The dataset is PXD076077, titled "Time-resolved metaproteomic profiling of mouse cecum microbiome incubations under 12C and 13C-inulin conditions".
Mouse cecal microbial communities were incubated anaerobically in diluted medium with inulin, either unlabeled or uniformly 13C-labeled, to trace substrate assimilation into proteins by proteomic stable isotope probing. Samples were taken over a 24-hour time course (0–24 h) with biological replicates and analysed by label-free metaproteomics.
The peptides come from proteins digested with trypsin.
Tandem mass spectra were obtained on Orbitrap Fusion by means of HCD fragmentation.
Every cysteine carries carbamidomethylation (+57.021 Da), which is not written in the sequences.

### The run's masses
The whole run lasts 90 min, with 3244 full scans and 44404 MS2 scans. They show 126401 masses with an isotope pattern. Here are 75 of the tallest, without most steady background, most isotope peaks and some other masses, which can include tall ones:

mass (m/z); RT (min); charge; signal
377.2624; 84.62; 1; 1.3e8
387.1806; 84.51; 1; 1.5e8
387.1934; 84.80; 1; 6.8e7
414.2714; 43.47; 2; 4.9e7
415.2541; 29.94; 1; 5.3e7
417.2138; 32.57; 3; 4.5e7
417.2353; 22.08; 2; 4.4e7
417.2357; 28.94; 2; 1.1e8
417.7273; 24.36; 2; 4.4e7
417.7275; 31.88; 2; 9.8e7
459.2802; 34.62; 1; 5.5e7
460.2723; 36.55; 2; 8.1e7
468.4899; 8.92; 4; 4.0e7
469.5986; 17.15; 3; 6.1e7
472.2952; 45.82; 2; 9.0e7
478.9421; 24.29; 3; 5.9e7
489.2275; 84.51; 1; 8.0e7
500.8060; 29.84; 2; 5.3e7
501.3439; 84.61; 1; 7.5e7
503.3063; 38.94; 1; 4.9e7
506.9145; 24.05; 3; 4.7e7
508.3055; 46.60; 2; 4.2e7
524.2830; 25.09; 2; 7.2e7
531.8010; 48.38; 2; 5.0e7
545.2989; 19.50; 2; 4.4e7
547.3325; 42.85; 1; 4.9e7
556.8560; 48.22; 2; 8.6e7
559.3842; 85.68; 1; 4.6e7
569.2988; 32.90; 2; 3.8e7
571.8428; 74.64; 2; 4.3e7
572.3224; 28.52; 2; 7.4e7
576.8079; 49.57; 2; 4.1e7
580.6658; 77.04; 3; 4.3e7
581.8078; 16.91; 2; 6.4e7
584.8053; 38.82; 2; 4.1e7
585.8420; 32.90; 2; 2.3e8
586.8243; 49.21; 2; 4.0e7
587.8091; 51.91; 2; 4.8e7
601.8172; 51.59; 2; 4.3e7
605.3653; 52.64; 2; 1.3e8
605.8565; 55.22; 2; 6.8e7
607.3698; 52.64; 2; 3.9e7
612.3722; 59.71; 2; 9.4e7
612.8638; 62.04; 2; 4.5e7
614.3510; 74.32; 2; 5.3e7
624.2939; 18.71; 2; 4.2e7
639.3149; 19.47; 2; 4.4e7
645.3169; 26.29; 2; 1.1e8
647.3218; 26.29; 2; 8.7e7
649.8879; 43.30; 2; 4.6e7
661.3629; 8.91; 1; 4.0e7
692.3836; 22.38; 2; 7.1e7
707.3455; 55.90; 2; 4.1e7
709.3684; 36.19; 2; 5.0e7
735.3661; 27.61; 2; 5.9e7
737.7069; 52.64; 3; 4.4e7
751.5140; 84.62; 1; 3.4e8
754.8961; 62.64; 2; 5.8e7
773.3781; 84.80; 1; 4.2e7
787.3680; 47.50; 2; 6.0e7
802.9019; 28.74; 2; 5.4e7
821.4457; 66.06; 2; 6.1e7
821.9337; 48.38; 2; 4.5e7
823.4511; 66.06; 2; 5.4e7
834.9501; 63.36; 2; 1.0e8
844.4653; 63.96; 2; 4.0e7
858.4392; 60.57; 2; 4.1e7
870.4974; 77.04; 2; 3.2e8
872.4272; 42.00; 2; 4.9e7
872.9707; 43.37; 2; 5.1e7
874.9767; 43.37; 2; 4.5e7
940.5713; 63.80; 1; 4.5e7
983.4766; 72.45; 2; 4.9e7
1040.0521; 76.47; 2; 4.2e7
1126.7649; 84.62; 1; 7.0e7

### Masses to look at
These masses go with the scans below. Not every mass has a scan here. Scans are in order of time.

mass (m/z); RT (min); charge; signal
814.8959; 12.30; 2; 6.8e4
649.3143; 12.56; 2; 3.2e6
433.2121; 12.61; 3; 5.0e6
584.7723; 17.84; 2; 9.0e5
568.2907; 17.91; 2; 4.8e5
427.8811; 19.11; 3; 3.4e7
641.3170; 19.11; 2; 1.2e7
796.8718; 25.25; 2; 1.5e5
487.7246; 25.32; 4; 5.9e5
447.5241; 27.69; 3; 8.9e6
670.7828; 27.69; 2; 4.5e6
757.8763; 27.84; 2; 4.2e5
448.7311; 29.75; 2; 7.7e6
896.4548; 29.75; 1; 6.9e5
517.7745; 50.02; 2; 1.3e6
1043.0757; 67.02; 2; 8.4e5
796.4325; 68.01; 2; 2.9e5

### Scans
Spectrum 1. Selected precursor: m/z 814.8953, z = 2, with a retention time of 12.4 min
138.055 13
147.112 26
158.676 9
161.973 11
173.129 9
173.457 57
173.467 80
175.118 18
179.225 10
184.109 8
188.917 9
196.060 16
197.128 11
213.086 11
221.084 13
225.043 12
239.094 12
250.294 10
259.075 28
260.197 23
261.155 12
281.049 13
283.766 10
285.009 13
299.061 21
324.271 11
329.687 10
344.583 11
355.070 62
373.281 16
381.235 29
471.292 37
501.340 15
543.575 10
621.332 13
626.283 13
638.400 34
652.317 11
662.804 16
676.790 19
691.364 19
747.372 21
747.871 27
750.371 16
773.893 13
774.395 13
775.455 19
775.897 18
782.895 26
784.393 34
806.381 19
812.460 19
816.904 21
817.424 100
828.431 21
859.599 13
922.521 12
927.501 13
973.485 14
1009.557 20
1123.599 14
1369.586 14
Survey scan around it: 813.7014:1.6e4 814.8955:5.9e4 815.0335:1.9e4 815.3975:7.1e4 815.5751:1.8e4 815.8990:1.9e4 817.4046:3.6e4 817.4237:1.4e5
Peak annotations:
- 147.11: y1
- 213.09: b2-CH4SO
- 259.08: b2-H2O
- 260.20: y2
- 373.28: y3
- 501.34: y4
- 638.40: y5
- 676.79: b11-NH3++
- 750.37: y12++
- 775.46: y6
- 782.90: prec-CH4SO++
- 806.38: prec-NH3++
- 922.52: y7
- 1009.56: y8
- 1123.60: y9
- 1369.59: b11
Top hit: EM[+15.9949]QTNSFHHQLIK (near certain)

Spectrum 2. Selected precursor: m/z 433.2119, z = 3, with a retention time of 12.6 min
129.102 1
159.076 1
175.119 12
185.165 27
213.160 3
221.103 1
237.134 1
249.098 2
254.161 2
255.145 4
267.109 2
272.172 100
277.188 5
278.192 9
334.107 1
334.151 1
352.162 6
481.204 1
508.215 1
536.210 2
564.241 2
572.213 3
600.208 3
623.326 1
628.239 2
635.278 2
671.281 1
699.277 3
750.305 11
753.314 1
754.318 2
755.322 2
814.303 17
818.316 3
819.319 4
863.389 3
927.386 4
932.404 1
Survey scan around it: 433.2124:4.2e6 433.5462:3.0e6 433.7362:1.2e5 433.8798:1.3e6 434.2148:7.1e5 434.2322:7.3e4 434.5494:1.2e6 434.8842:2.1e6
Peak annotations:
- 175.12: y1
- 185.17: a2
- 213.16: b2
- 237.13: internal HV
- 249.10: internal EH-H2O
- 254.16: y2-H2O
- 255.15: y2-NH3
- 267.11: internal EH
- 272.17: y2
- 334.11: internal GEM[+15.9949]
- 352.16: internal HVD
- 481.20: internal EHVD
- 623.33: y5
Top hit: VIGEM[+15.9949]EHVDPR (very likely)

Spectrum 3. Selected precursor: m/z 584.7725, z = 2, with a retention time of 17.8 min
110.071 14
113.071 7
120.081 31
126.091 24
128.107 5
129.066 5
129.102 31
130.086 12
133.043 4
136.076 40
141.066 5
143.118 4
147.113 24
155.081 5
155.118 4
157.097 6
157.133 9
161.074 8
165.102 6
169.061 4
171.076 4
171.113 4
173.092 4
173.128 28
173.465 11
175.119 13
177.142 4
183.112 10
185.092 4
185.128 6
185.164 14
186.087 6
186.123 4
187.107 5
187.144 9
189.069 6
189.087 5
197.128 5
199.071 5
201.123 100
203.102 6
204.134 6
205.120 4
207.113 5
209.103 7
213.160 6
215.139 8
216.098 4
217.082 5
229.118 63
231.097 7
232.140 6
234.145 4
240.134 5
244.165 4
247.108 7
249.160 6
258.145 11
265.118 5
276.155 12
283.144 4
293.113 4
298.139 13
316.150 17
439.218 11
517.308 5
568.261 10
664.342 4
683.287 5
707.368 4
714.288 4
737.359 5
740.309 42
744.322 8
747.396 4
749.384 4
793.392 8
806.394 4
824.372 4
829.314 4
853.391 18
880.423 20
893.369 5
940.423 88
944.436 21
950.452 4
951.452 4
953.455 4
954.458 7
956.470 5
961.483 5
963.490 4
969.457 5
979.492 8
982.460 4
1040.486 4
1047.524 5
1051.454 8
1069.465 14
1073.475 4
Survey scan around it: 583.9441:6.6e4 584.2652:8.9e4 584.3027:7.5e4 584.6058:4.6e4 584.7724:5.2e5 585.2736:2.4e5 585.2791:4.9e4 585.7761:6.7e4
Peak annotations:
- 129.10: y1-H2O
- 130.09: y1-NH3
- 136.08: imm(Y)
- 143.12: internal LG-CO
- 147.11: y1
- 171.11: internal LG
- 189.09: internal ES-CO
- 199.07: internal ES-H2O
- 201.12: a2
- 217.08: internal ES
- 229.12: b2
- 258.15: y2-H2O
- 265.12: internal EY-CO
- 276.16: y2
- 293.11: internal EY
- 298.14: b3-H2O
- 316.15: b3
- 439.22: y3
- 568.26: y4
- 683.29: y5
- 740.31: y6
- 853.39: y7
- 940.42: y8
- 1051.45: y9-H2O
- 1069.47: y9
Top hit: VESLGDEYEK (near certain)

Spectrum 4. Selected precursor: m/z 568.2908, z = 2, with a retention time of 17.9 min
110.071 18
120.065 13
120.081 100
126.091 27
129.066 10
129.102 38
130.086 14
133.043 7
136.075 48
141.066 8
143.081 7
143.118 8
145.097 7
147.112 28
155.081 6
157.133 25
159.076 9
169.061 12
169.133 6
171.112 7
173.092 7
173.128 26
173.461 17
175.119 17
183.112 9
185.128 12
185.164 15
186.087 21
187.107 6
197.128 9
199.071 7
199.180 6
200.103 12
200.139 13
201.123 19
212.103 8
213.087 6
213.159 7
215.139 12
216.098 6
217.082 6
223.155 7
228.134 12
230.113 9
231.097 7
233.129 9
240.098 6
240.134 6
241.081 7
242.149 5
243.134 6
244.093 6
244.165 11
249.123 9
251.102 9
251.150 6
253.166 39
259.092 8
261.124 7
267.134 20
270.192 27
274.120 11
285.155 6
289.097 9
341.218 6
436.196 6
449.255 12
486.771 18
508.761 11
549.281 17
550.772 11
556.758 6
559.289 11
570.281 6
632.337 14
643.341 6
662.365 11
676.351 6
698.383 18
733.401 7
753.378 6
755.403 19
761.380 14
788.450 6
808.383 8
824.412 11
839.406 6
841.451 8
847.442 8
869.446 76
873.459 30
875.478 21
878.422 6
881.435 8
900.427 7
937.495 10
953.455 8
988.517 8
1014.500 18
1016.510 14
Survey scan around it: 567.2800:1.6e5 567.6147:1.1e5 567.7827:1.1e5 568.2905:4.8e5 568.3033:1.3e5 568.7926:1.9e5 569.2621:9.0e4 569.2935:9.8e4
Peak annotations:
- 120.07: y1
- 120.08: imm(F)
- 249.12: y2-H2O
- 253.17: b2-NH3
- 267.13: y2
- 270.19: b2
- 508.76: b9++
- 559.29: prec-H2O++
- 698.38: b6
- 755.40: b7
- 841.45: a8
- 869.45: b8
- 988.52: a9
- 1016.51: b9
Top hit: LRPTTEGNFT (near certain)

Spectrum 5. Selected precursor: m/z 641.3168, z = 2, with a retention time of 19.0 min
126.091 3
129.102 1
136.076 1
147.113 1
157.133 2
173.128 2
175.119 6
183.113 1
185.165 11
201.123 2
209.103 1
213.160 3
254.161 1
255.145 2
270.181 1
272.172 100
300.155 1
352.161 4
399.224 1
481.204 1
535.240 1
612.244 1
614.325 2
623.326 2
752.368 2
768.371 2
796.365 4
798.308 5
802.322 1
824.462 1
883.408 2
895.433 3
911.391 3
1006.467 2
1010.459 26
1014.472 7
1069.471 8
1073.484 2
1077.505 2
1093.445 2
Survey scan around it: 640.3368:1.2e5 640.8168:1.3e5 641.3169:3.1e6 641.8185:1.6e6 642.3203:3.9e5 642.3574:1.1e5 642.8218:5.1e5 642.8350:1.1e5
Compared with scan 2, this peptide measures about 15.99 Da lighter. Recurring here: that scan's b2, y1, y2 and y5.
Peak annotations:
- 175.12: y1
- 185.17: a2
- 213.16: b2
- 254.16: y2-H2O
- 255.15: y2-NH3
- 270.18: b3
- 272.17: y2
- 300.16: internal IGE
- 352.16: internal HVD
- 399.22: b4
- 481.20: internal EHVD
- 535.24: y9++
- 623.33: y5
- 752.37: y6
- 768.37: a7
- 796.37: b7
- 883.41: y7
- 895.43: b8
- 1010.46: b9
- 1069.47: y9
Top hit: VIGEMEHVDPR (near certain)

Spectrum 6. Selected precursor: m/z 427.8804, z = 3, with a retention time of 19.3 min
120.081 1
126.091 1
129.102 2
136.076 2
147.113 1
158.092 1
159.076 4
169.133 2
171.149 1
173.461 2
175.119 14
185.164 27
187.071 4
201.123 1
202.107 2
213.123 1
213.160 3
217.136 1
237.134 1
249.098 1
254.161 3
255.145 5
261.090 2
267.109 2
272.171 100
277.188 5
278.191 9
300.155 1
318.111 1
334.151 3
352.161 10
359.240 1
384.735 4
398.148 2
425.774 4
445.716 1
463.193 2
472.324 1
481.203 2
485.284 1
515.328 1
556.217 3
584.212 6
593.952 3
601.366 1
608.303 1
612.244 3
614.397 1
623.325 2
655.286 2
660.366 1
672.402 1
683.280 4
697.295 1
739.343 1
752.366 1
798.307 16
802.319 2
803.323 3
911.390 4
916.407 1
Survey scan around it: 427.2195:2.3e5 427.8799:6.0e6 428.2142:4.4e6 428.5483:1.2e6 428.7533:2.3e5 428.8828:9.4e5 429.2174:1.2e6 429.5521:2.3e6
The same neutral mass as scan 5, at another charge and at about the same time. Shared peaks include that scan's b2, y1, y2, y5 and y6.
Peak annotations:
- 158.09: y1-NH3
- 159.08: internal GE-CO
- 175.12: y1
- 185.16: a2
- 187.07: internal GE
- 213.16: b2
- 237.13: internal HV
- 249.10: internal EH-H2O
- 254.16: y2-H2O
- 255.15: y2-NH3
- 261.09: internal EM
- 267.11: internal EH
- 272.17: y2
- 300.16: internal IGE
- 318.11: internal GEM
- 352.16: internal HVD
- 398.15: internal MEH
- 481.20: internal EHVD
- 623.33: y5
- 752.37: y6
Top hit: VIGEMEHVDPR (near certain)

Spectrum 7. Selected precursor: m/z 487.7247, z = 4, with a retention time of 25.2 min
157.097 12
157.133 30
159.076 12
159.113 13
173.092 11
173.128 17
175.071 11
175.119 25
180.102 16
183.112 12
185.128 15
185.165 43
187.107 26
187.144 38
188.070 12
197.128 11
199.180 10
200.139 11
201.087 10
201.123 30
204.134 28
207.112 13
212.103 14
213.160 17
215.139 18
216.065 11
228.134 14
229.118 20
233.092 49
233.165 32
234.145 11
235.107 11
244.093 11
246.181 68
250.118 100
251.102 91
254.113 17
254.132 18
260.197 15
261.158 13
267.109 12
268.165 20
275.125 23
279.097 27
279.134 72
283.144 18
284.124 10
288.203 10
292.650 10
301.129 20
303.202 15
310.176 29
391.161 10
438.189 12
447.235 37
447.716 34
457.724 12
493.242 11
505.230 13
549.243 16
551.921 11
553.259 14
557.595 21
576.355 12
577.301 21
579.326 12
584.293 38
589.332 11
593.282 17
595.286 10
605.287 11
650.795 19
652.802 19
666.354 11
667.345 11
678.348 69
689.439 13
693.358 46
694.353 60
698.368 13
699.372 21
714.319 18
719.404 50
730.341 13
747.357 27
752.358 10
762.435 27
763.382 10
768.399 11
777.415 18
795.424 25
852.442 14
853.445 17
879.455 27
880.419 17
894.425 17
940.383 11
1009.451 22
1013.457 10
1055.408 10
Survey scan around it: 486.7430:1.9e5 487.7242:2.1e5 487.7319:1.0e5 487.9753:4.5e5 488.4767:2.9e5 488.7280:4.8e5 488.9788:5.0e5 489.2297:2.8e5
Peak annotations:
- 250.12: a2
- 292.65: y4++
- 310.18: y2
- 447.24: y3
- 447.72: y6++
- 505.23: y7++
- 553.26: y8-NH3++
- 557.60: y13+++
- 584.29: y4
- 652.80: y10-H2O++
- 730.34: y11++
- 747.36: y5
- 894.43: y6
- 1009.45: y7
Top hit: NYPNHEAIDFYHHYK (near certain)

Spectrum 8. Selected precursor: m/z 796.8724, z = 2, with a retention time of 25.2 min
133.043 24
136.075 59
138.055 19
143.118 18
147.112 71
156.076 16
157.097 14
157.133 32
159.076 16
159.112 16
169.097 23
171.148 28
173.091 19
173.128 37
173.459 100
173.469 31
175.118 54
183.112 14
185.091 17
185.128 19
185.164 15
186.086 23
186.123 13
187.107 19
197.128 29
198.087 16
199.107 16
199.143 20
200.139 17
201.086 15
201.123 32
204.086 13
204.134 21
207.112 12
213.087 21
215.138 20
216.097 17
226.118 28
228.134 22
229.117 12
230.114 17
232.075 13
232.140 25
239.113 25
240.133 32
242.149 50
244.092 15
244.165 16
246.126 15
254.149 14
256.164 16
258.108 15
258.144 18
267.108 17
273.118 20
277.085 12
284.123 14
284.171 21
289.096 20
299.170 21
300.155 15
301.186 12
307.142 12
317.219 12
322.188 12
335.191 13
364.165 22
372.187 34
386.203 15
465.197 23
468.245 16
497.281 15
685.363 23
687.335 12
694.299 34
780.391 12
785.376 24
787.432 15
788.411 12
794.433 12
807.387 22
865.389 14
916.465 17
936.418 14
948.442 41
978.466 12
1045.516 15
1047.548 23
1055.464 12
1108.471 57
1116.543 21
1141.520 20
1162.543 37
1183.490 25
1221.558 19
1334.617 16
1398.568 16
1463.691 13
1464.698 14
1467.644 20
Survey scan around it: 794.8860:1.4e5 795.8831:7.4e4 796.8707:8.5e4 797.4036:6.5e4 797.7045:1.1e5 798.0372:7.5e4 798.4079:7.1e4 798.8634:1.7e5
Peak annotations:
- 133.04: imm(C(cam))
- 136.08: imm(Y)
- 147.11: y1
- 159.11: a2
- 169.10: b2-H2O
- 187.11: b2
- 240.13: b3-H2O
- 258.14: b3
- 273.12: internal SAN
- 284.17: y2
- 299.17: internal ANI
- 300.16: internal DLA
- 322.19: internal LAH
- 372.19: b4
- 386.20: internal SANI
- 468.25: b5-NH3
- 785.38: y7
- 948.44: y8
- 1108.47: y9
- 1221.56: y10
Top hit: VSANICYSDDLAHK (near certain)

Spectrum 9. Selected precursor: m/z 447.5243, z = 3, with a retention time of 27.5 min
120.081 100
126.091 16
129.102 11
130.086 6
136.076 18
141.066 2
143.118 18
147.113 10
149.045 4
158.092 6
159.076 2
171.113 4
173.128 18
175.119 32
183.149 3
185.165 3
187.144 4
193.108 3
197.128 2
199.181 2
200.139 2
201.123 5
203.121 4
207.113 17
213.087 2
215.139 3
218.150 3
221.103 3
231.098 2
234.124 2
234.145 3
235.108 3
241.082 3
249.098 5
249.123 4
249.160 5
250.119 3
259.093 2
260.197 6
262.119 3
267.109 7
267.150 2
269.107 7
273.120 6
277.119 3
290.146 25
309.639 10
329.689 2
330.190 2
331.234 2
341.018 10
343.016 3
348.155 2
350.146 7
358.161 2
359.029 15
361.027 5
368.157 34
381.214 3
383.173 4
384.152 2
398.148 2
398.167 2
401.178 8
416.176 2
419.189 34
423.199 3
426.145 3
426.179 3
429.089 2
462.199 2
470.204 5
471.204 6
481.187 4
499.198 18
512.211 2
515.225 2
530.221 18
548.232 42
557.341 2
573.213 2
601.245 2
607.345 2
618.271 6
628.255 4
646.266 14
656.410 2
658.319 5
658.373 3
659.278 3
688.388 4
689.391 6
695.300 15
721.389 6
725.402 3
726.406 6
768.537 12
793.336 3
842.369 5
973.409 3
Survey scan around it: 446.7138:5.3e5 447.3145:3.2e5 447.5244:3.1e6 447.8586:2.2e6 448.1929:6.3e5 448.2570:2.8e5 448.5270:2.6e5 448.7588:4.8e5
Peak annotations:
- 120.08: imm(F)
- 158.09: y1-NH3
- 175.12: y1
- 213.09: b2-H2O
- 231.10: b2
- 241.08: internal EE-H2O
- 249.10: internal EH-H2O
- 249.12: internal FE-CO
- 259.09: internal EE
- 267.11: internal EH
- 269.11: internal HM
- 273.12: y2-NH3
- 277.12: internal FE
- 290.15: y2
- 348.16: y5++
- 350.15: b3-H2O
- 368.16: b3
- 398.15: internal EHM
- 401.18: y3-H2O
- 416.18: internal HMF
- 419.19: y3
- 471.20: a4
- 481.19: b4-H2O
- 499.20: b4
- 530.22: y4-H2O
- 548.23: y4
- 618.27: a5
- 628.26: b5-H2O
- 646.27: b5
- 695.30: y5
- 793.34: b6
- 842.37: y6
- 973.41: y7
Top hit: TEHMFFEEDR (near certain)

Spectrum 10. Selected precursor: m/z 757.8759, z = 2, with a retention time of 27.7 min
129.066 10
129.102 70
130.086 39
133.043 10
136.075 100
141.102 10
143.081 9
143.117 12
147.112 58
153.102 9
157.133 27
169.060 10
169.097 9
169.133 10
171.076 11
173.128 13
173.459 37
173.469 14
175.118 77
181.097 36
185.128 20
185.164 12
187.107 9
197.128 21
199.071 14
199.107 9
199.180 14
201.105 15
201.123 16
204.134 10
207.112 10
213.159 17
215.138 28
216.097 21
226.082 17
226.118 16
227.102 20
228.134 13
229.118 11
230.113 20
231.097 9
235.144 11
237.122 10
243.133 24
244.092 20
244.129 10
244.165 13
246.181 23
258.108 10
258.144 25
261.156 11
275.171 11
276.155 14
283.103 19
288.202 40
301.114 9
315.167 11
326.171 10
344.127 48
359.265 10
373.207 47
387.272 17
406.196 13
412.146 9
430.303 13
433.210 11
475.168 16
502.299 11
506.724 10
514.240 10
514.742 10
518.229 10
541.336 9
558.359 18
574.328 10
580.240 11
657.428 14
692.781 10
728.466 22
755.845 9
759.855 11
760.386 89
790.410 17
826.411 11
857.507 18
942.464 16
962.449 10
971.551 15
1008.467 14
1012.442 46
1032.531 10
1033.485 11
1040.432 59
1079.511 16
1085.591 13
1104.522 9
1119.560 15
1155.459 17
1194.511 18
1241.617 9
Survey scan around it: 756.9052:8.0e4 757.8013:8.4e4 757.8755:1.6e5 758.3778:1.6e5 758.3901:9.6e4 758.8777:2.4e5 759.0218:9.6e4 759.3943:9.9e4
Peak annotations: none
Top hit: not identified

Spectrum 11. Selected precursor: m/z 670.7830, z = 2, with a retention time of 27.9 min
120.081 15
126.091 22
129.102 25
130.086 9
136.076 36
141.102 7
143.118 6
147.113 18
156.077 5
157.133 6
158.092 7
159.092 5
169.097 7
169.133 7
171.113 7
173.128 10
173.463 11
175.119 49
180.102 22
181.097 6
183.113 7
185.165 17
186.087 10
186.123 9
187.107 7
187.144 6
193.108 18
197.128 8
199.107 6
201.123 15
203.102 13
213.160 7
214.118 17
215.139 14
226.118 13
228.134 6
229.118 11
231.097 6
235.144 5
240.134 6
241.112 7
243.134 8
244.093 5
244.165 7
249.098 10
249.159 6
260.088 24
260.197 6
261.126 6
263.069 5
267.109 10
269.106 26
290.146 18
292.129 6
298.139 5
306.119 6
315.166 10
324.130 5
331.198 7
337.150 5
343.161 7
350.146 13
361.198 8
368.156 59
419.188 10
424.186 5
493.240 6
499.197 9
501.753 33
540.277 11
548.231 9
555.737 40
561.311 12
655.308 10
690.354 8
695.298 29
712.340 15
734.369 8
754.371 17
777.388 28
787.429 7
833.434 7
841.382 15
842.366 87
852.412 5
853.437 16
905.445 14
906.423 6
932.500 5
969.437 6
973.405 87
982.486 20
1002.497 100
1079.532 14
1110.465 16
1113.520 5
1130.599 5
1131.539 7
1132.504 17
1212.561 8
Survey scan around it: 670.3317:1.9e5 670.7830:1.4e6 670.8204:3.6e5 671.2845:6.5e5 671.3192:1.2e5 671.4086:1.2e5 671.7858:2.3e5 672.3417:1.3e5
Same neutral mass as scan 9, at another charge and at about the same time. Shared peaks include that scan's b4, y1, y2, y3, y4, y5, y6 and y7.
Peak annotations:
- 120.08: imm(F)
- 158.09: y1-NH3
- 175.12: y1
- 203.10: a2
- 231.10: b2
- 290.15: y2
- 350.15: b3-H2O
- 368.16: b3
- 419.19: y3
- 424.19: internal FFE
- 499.20: b4
- 548.23: y4
- 555.74: y8++
- 695.30: y5
- 842.37: y6
- 973.41: y7
- 1110.47: y8
Top hit: TEHMFFEEDR (near certain)

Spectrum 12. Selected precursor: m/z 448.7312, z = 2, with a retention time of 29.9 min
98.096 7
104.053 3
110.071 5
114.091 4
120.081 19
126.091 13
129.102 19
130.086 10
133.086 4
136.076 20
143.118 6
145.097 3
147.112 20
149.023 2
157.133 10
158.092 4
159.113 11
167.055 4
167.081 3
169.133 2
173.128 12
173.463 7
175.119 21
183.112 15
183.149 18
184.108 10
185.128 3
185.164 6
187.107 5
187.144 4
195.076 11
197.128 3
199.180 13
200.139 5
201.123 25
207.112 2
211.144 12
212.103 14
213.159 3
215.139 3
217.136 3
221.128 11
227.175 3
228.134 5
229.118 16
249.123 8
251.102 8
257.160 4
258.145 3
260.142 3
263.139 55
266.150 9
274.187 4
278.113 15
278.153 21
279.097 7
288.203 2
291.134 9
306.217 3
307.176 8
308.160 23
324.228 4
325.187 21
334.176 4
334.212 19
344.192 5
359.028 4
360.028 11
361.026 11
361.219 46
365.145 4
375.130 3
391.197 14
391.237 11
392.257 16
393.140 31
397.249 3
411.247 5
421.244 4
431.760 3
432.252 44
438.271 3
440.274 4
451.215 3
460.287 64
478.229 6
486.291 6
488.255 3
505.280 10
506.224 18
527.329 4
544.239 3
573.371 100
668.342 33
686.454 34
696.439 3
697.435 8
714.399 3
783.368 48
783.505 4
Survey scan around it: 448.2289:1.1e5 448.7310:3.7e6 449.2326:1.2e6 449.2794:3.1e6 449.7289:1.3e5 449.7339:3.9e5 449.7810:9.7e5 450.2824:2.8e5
Peak annotations:
- 104.05: imm(M)
- 129.10: y1-H2O
- 130.09: y1-NH3
- 136.08: imm(Y)
- 147.11: y1
- 201.12: a2
- 229.12: b2
- 260.14: y2-H2O
- 278.15: y2
- 391.24: y3
- 478.23: a4
- 488.26: y4-NH3
- 505.28: y4
- 506.22: b4
- 668.34: y5
- 783.37: y6
Top hit: LDYNLMK (near certain)

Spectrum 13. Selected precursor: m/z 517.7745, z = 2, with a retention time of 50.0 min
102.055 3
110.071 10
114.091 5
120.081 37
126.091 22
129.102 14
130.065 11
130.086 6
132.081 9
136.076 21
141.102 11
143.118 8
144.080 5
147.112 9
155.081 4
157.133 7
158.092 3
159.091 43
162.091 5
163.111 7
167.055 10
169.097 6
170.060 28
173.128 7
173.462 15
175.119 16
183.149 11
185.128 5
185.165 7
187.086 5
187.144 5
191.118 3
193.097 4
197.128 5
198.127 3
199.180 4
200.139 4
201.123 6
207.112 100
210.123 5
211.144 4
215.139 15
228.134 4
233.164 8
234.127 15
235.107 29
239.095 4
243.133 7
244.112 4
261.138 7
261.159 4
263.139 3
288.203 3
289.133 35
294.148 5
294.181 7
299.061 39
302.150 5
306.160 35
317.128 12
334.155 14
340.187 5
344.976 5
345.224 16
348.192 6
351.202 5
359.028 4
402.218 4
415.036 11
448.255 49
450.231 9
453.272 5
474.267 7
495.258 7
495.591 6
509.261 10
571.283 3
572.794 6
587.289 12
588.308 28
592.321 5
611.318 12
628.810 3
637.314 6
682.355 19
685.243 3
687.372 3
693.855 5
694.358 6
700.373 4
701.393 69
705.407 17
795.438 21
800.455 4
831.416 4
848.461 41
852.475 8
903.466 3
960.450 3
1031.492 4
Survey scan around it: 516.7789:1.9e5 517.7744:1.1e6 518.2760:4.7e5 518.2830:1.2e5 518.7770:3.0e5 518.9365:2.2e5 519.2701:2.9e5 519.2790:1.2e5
Peak annotations:
- 102.06: imm(E)
- 120.08: imm(F)
- 158.09: y1-NH3
- 159.09: imm(W)
- 175.12: y1
- 288.20: y2
- 306.16: a2
- 334.16: b2
- 345.22: y3
- 351.20: y6++
- 474.27: y4
- 509.26: prec-NH3++
- 571.28: y5-NH3
- 588.31: y5
- 701.39: y6
- 848.46: y7
Top hit: WFLNEGIR (toss-up); or WFLNEGLR (toss-up)
These differ only by I and L, which have the same mass.

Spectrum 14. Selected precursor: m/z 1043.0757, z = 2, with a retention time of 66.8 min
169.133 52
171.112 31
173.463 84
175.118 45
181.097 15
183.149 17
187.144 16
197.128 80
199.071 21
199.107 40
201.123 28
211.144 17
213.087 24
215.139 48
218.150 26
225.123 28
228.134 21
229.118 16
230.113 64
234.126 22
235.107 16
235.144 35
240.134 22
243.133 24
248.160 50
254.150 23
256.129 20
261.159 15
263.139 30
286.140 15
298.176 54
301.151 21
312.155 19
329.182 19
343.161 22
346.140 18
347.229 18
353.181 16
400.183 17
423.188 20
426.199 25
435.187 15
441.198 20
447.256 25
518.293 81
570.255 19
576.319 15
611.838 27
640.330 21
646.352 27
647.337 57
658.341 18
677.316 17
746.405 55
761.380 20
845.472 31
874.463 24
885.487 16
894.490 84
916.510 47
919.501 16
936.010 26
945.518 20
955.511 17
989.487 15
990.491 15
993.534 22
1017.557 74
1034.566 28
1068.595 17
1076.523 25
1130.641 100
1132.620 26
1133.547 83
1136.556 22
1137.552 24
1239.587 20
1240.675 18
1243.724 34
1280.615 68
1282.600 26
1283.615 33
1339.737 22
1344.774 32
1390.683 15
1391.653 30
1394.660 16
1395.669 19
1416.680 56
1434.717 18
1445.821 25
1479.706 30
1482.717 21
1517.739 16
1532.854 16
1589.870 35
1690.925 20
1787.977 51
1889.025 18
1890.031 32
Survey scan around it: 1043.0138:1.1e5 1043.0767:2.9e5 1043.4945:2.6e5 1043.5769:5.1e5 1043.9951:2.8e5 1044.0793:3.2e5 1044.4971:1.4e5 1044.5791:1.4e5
Peak annotations:
- 169.13: a2
- 197.13: b2
- 201.12: y2-H2O
- 256.13: internal PTG
- 286.14: internal ADV
- 298.18: b3
- 343.16: internal PTGS
- 640.33: b7
- 647.34: y6
- 746.41: y7
- 845.47: y8
- 885.49: y18-H2O++
- 894.49: y18++
- 916.51: y9
- 936.01: y19-H2O++
- 955.51: b10
- 993.53: y20++
- 1017.56: y10
- 1034.57: prec-NH3++
- 1068.60: b11
- 1130.64: y11
- 1240.68: b13
- 1243.72: y12
- 1339.74: b14
- 1344.77: y13
- 1445.82: y14
- 1532.85: y15
- 1589.87: y16
- 1690.93: y17
- 1787.98: y18
- 1889.03: y19
- 1890.03: y19 13C
Top hit: VPTPTGSTTILTAVVNKADVT (near certain)

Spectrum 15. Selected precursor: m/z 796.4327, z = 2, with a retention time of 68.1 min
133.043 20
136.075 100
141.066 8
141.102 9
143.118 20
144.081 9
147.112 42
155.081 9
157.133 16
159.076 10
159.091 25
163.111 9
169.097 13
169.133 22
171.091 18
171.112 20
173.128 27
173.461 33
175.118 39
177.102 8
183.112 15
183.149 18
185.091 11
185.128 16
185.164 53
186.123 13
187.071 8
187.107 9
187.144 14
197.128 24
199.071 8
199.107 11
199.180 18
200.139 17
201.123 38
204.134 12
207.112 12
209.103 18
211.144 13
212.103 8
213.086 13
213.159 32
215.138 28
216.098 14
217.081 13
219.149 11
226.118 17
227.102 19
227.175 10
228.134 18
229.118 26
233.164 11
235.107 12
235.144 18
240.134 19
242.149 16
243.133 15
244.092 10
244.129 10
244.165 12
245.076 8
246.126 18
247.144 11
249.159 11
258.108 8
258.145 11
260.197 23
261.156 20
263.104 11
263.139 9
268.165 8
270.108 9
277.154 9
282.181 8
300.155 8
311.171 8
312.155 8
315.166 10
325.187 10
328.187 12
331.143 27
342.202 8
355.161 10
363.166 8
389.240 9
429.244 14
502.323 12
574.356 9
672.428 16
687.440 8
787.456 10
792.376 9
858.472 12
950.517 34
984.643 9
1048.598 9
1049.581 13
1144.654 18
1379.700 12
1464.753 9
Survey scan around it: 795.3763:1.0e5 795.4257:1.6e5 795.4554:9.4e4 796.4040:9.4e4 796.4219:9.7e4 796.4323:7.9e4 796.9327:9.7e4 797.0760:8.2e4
Peak annotations:
- 136.08: imm(Y)
- 147.11: y1
- 185.16: a2
- 213.16: b2
- 260.20: y2
- 328.19: b3
- 389.24: y3
- 502.32: y4
- 672.43: y6
- 1048.60: y9
- 1379.70: y12
Top hit: VLDTDVYNGILEIK (near certain)

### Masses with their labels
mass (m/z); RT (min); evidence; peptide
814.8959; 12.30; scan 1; EM[+15.9949]QTNSFHHQLIK
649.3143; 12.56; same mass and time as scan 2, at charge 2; VIGEM[+15.9949]EHVDPR
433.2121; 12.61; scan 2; VIGEM[+15.9949]EHVDPR
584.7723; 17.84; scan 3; VESLGDEYEK
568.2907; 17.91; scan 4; LRPTTEGNFT
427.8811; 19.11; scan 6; VIGEMEHVDPR
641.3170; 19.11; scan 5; VIGEMEHVDPR
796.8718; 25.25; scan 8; VSANICYSDDLAHK
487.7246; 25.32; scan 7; NYPNHEAIDFYHHYK
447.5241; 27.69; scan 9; TEHMFFEEDR
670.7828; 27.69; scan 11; TEHMFFEEDR
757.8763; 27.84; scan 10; unassigned
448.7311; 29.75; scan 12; LDYNLMK
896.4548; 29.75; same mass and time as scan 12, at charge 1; LDYNLMK
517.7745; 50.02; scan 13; WFLNEGIR (I or L uncertain)
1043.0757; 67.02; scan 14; VPTPTGSTTILTAVVNKADVT
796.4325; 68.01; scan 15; VLDTDVYNGILEIK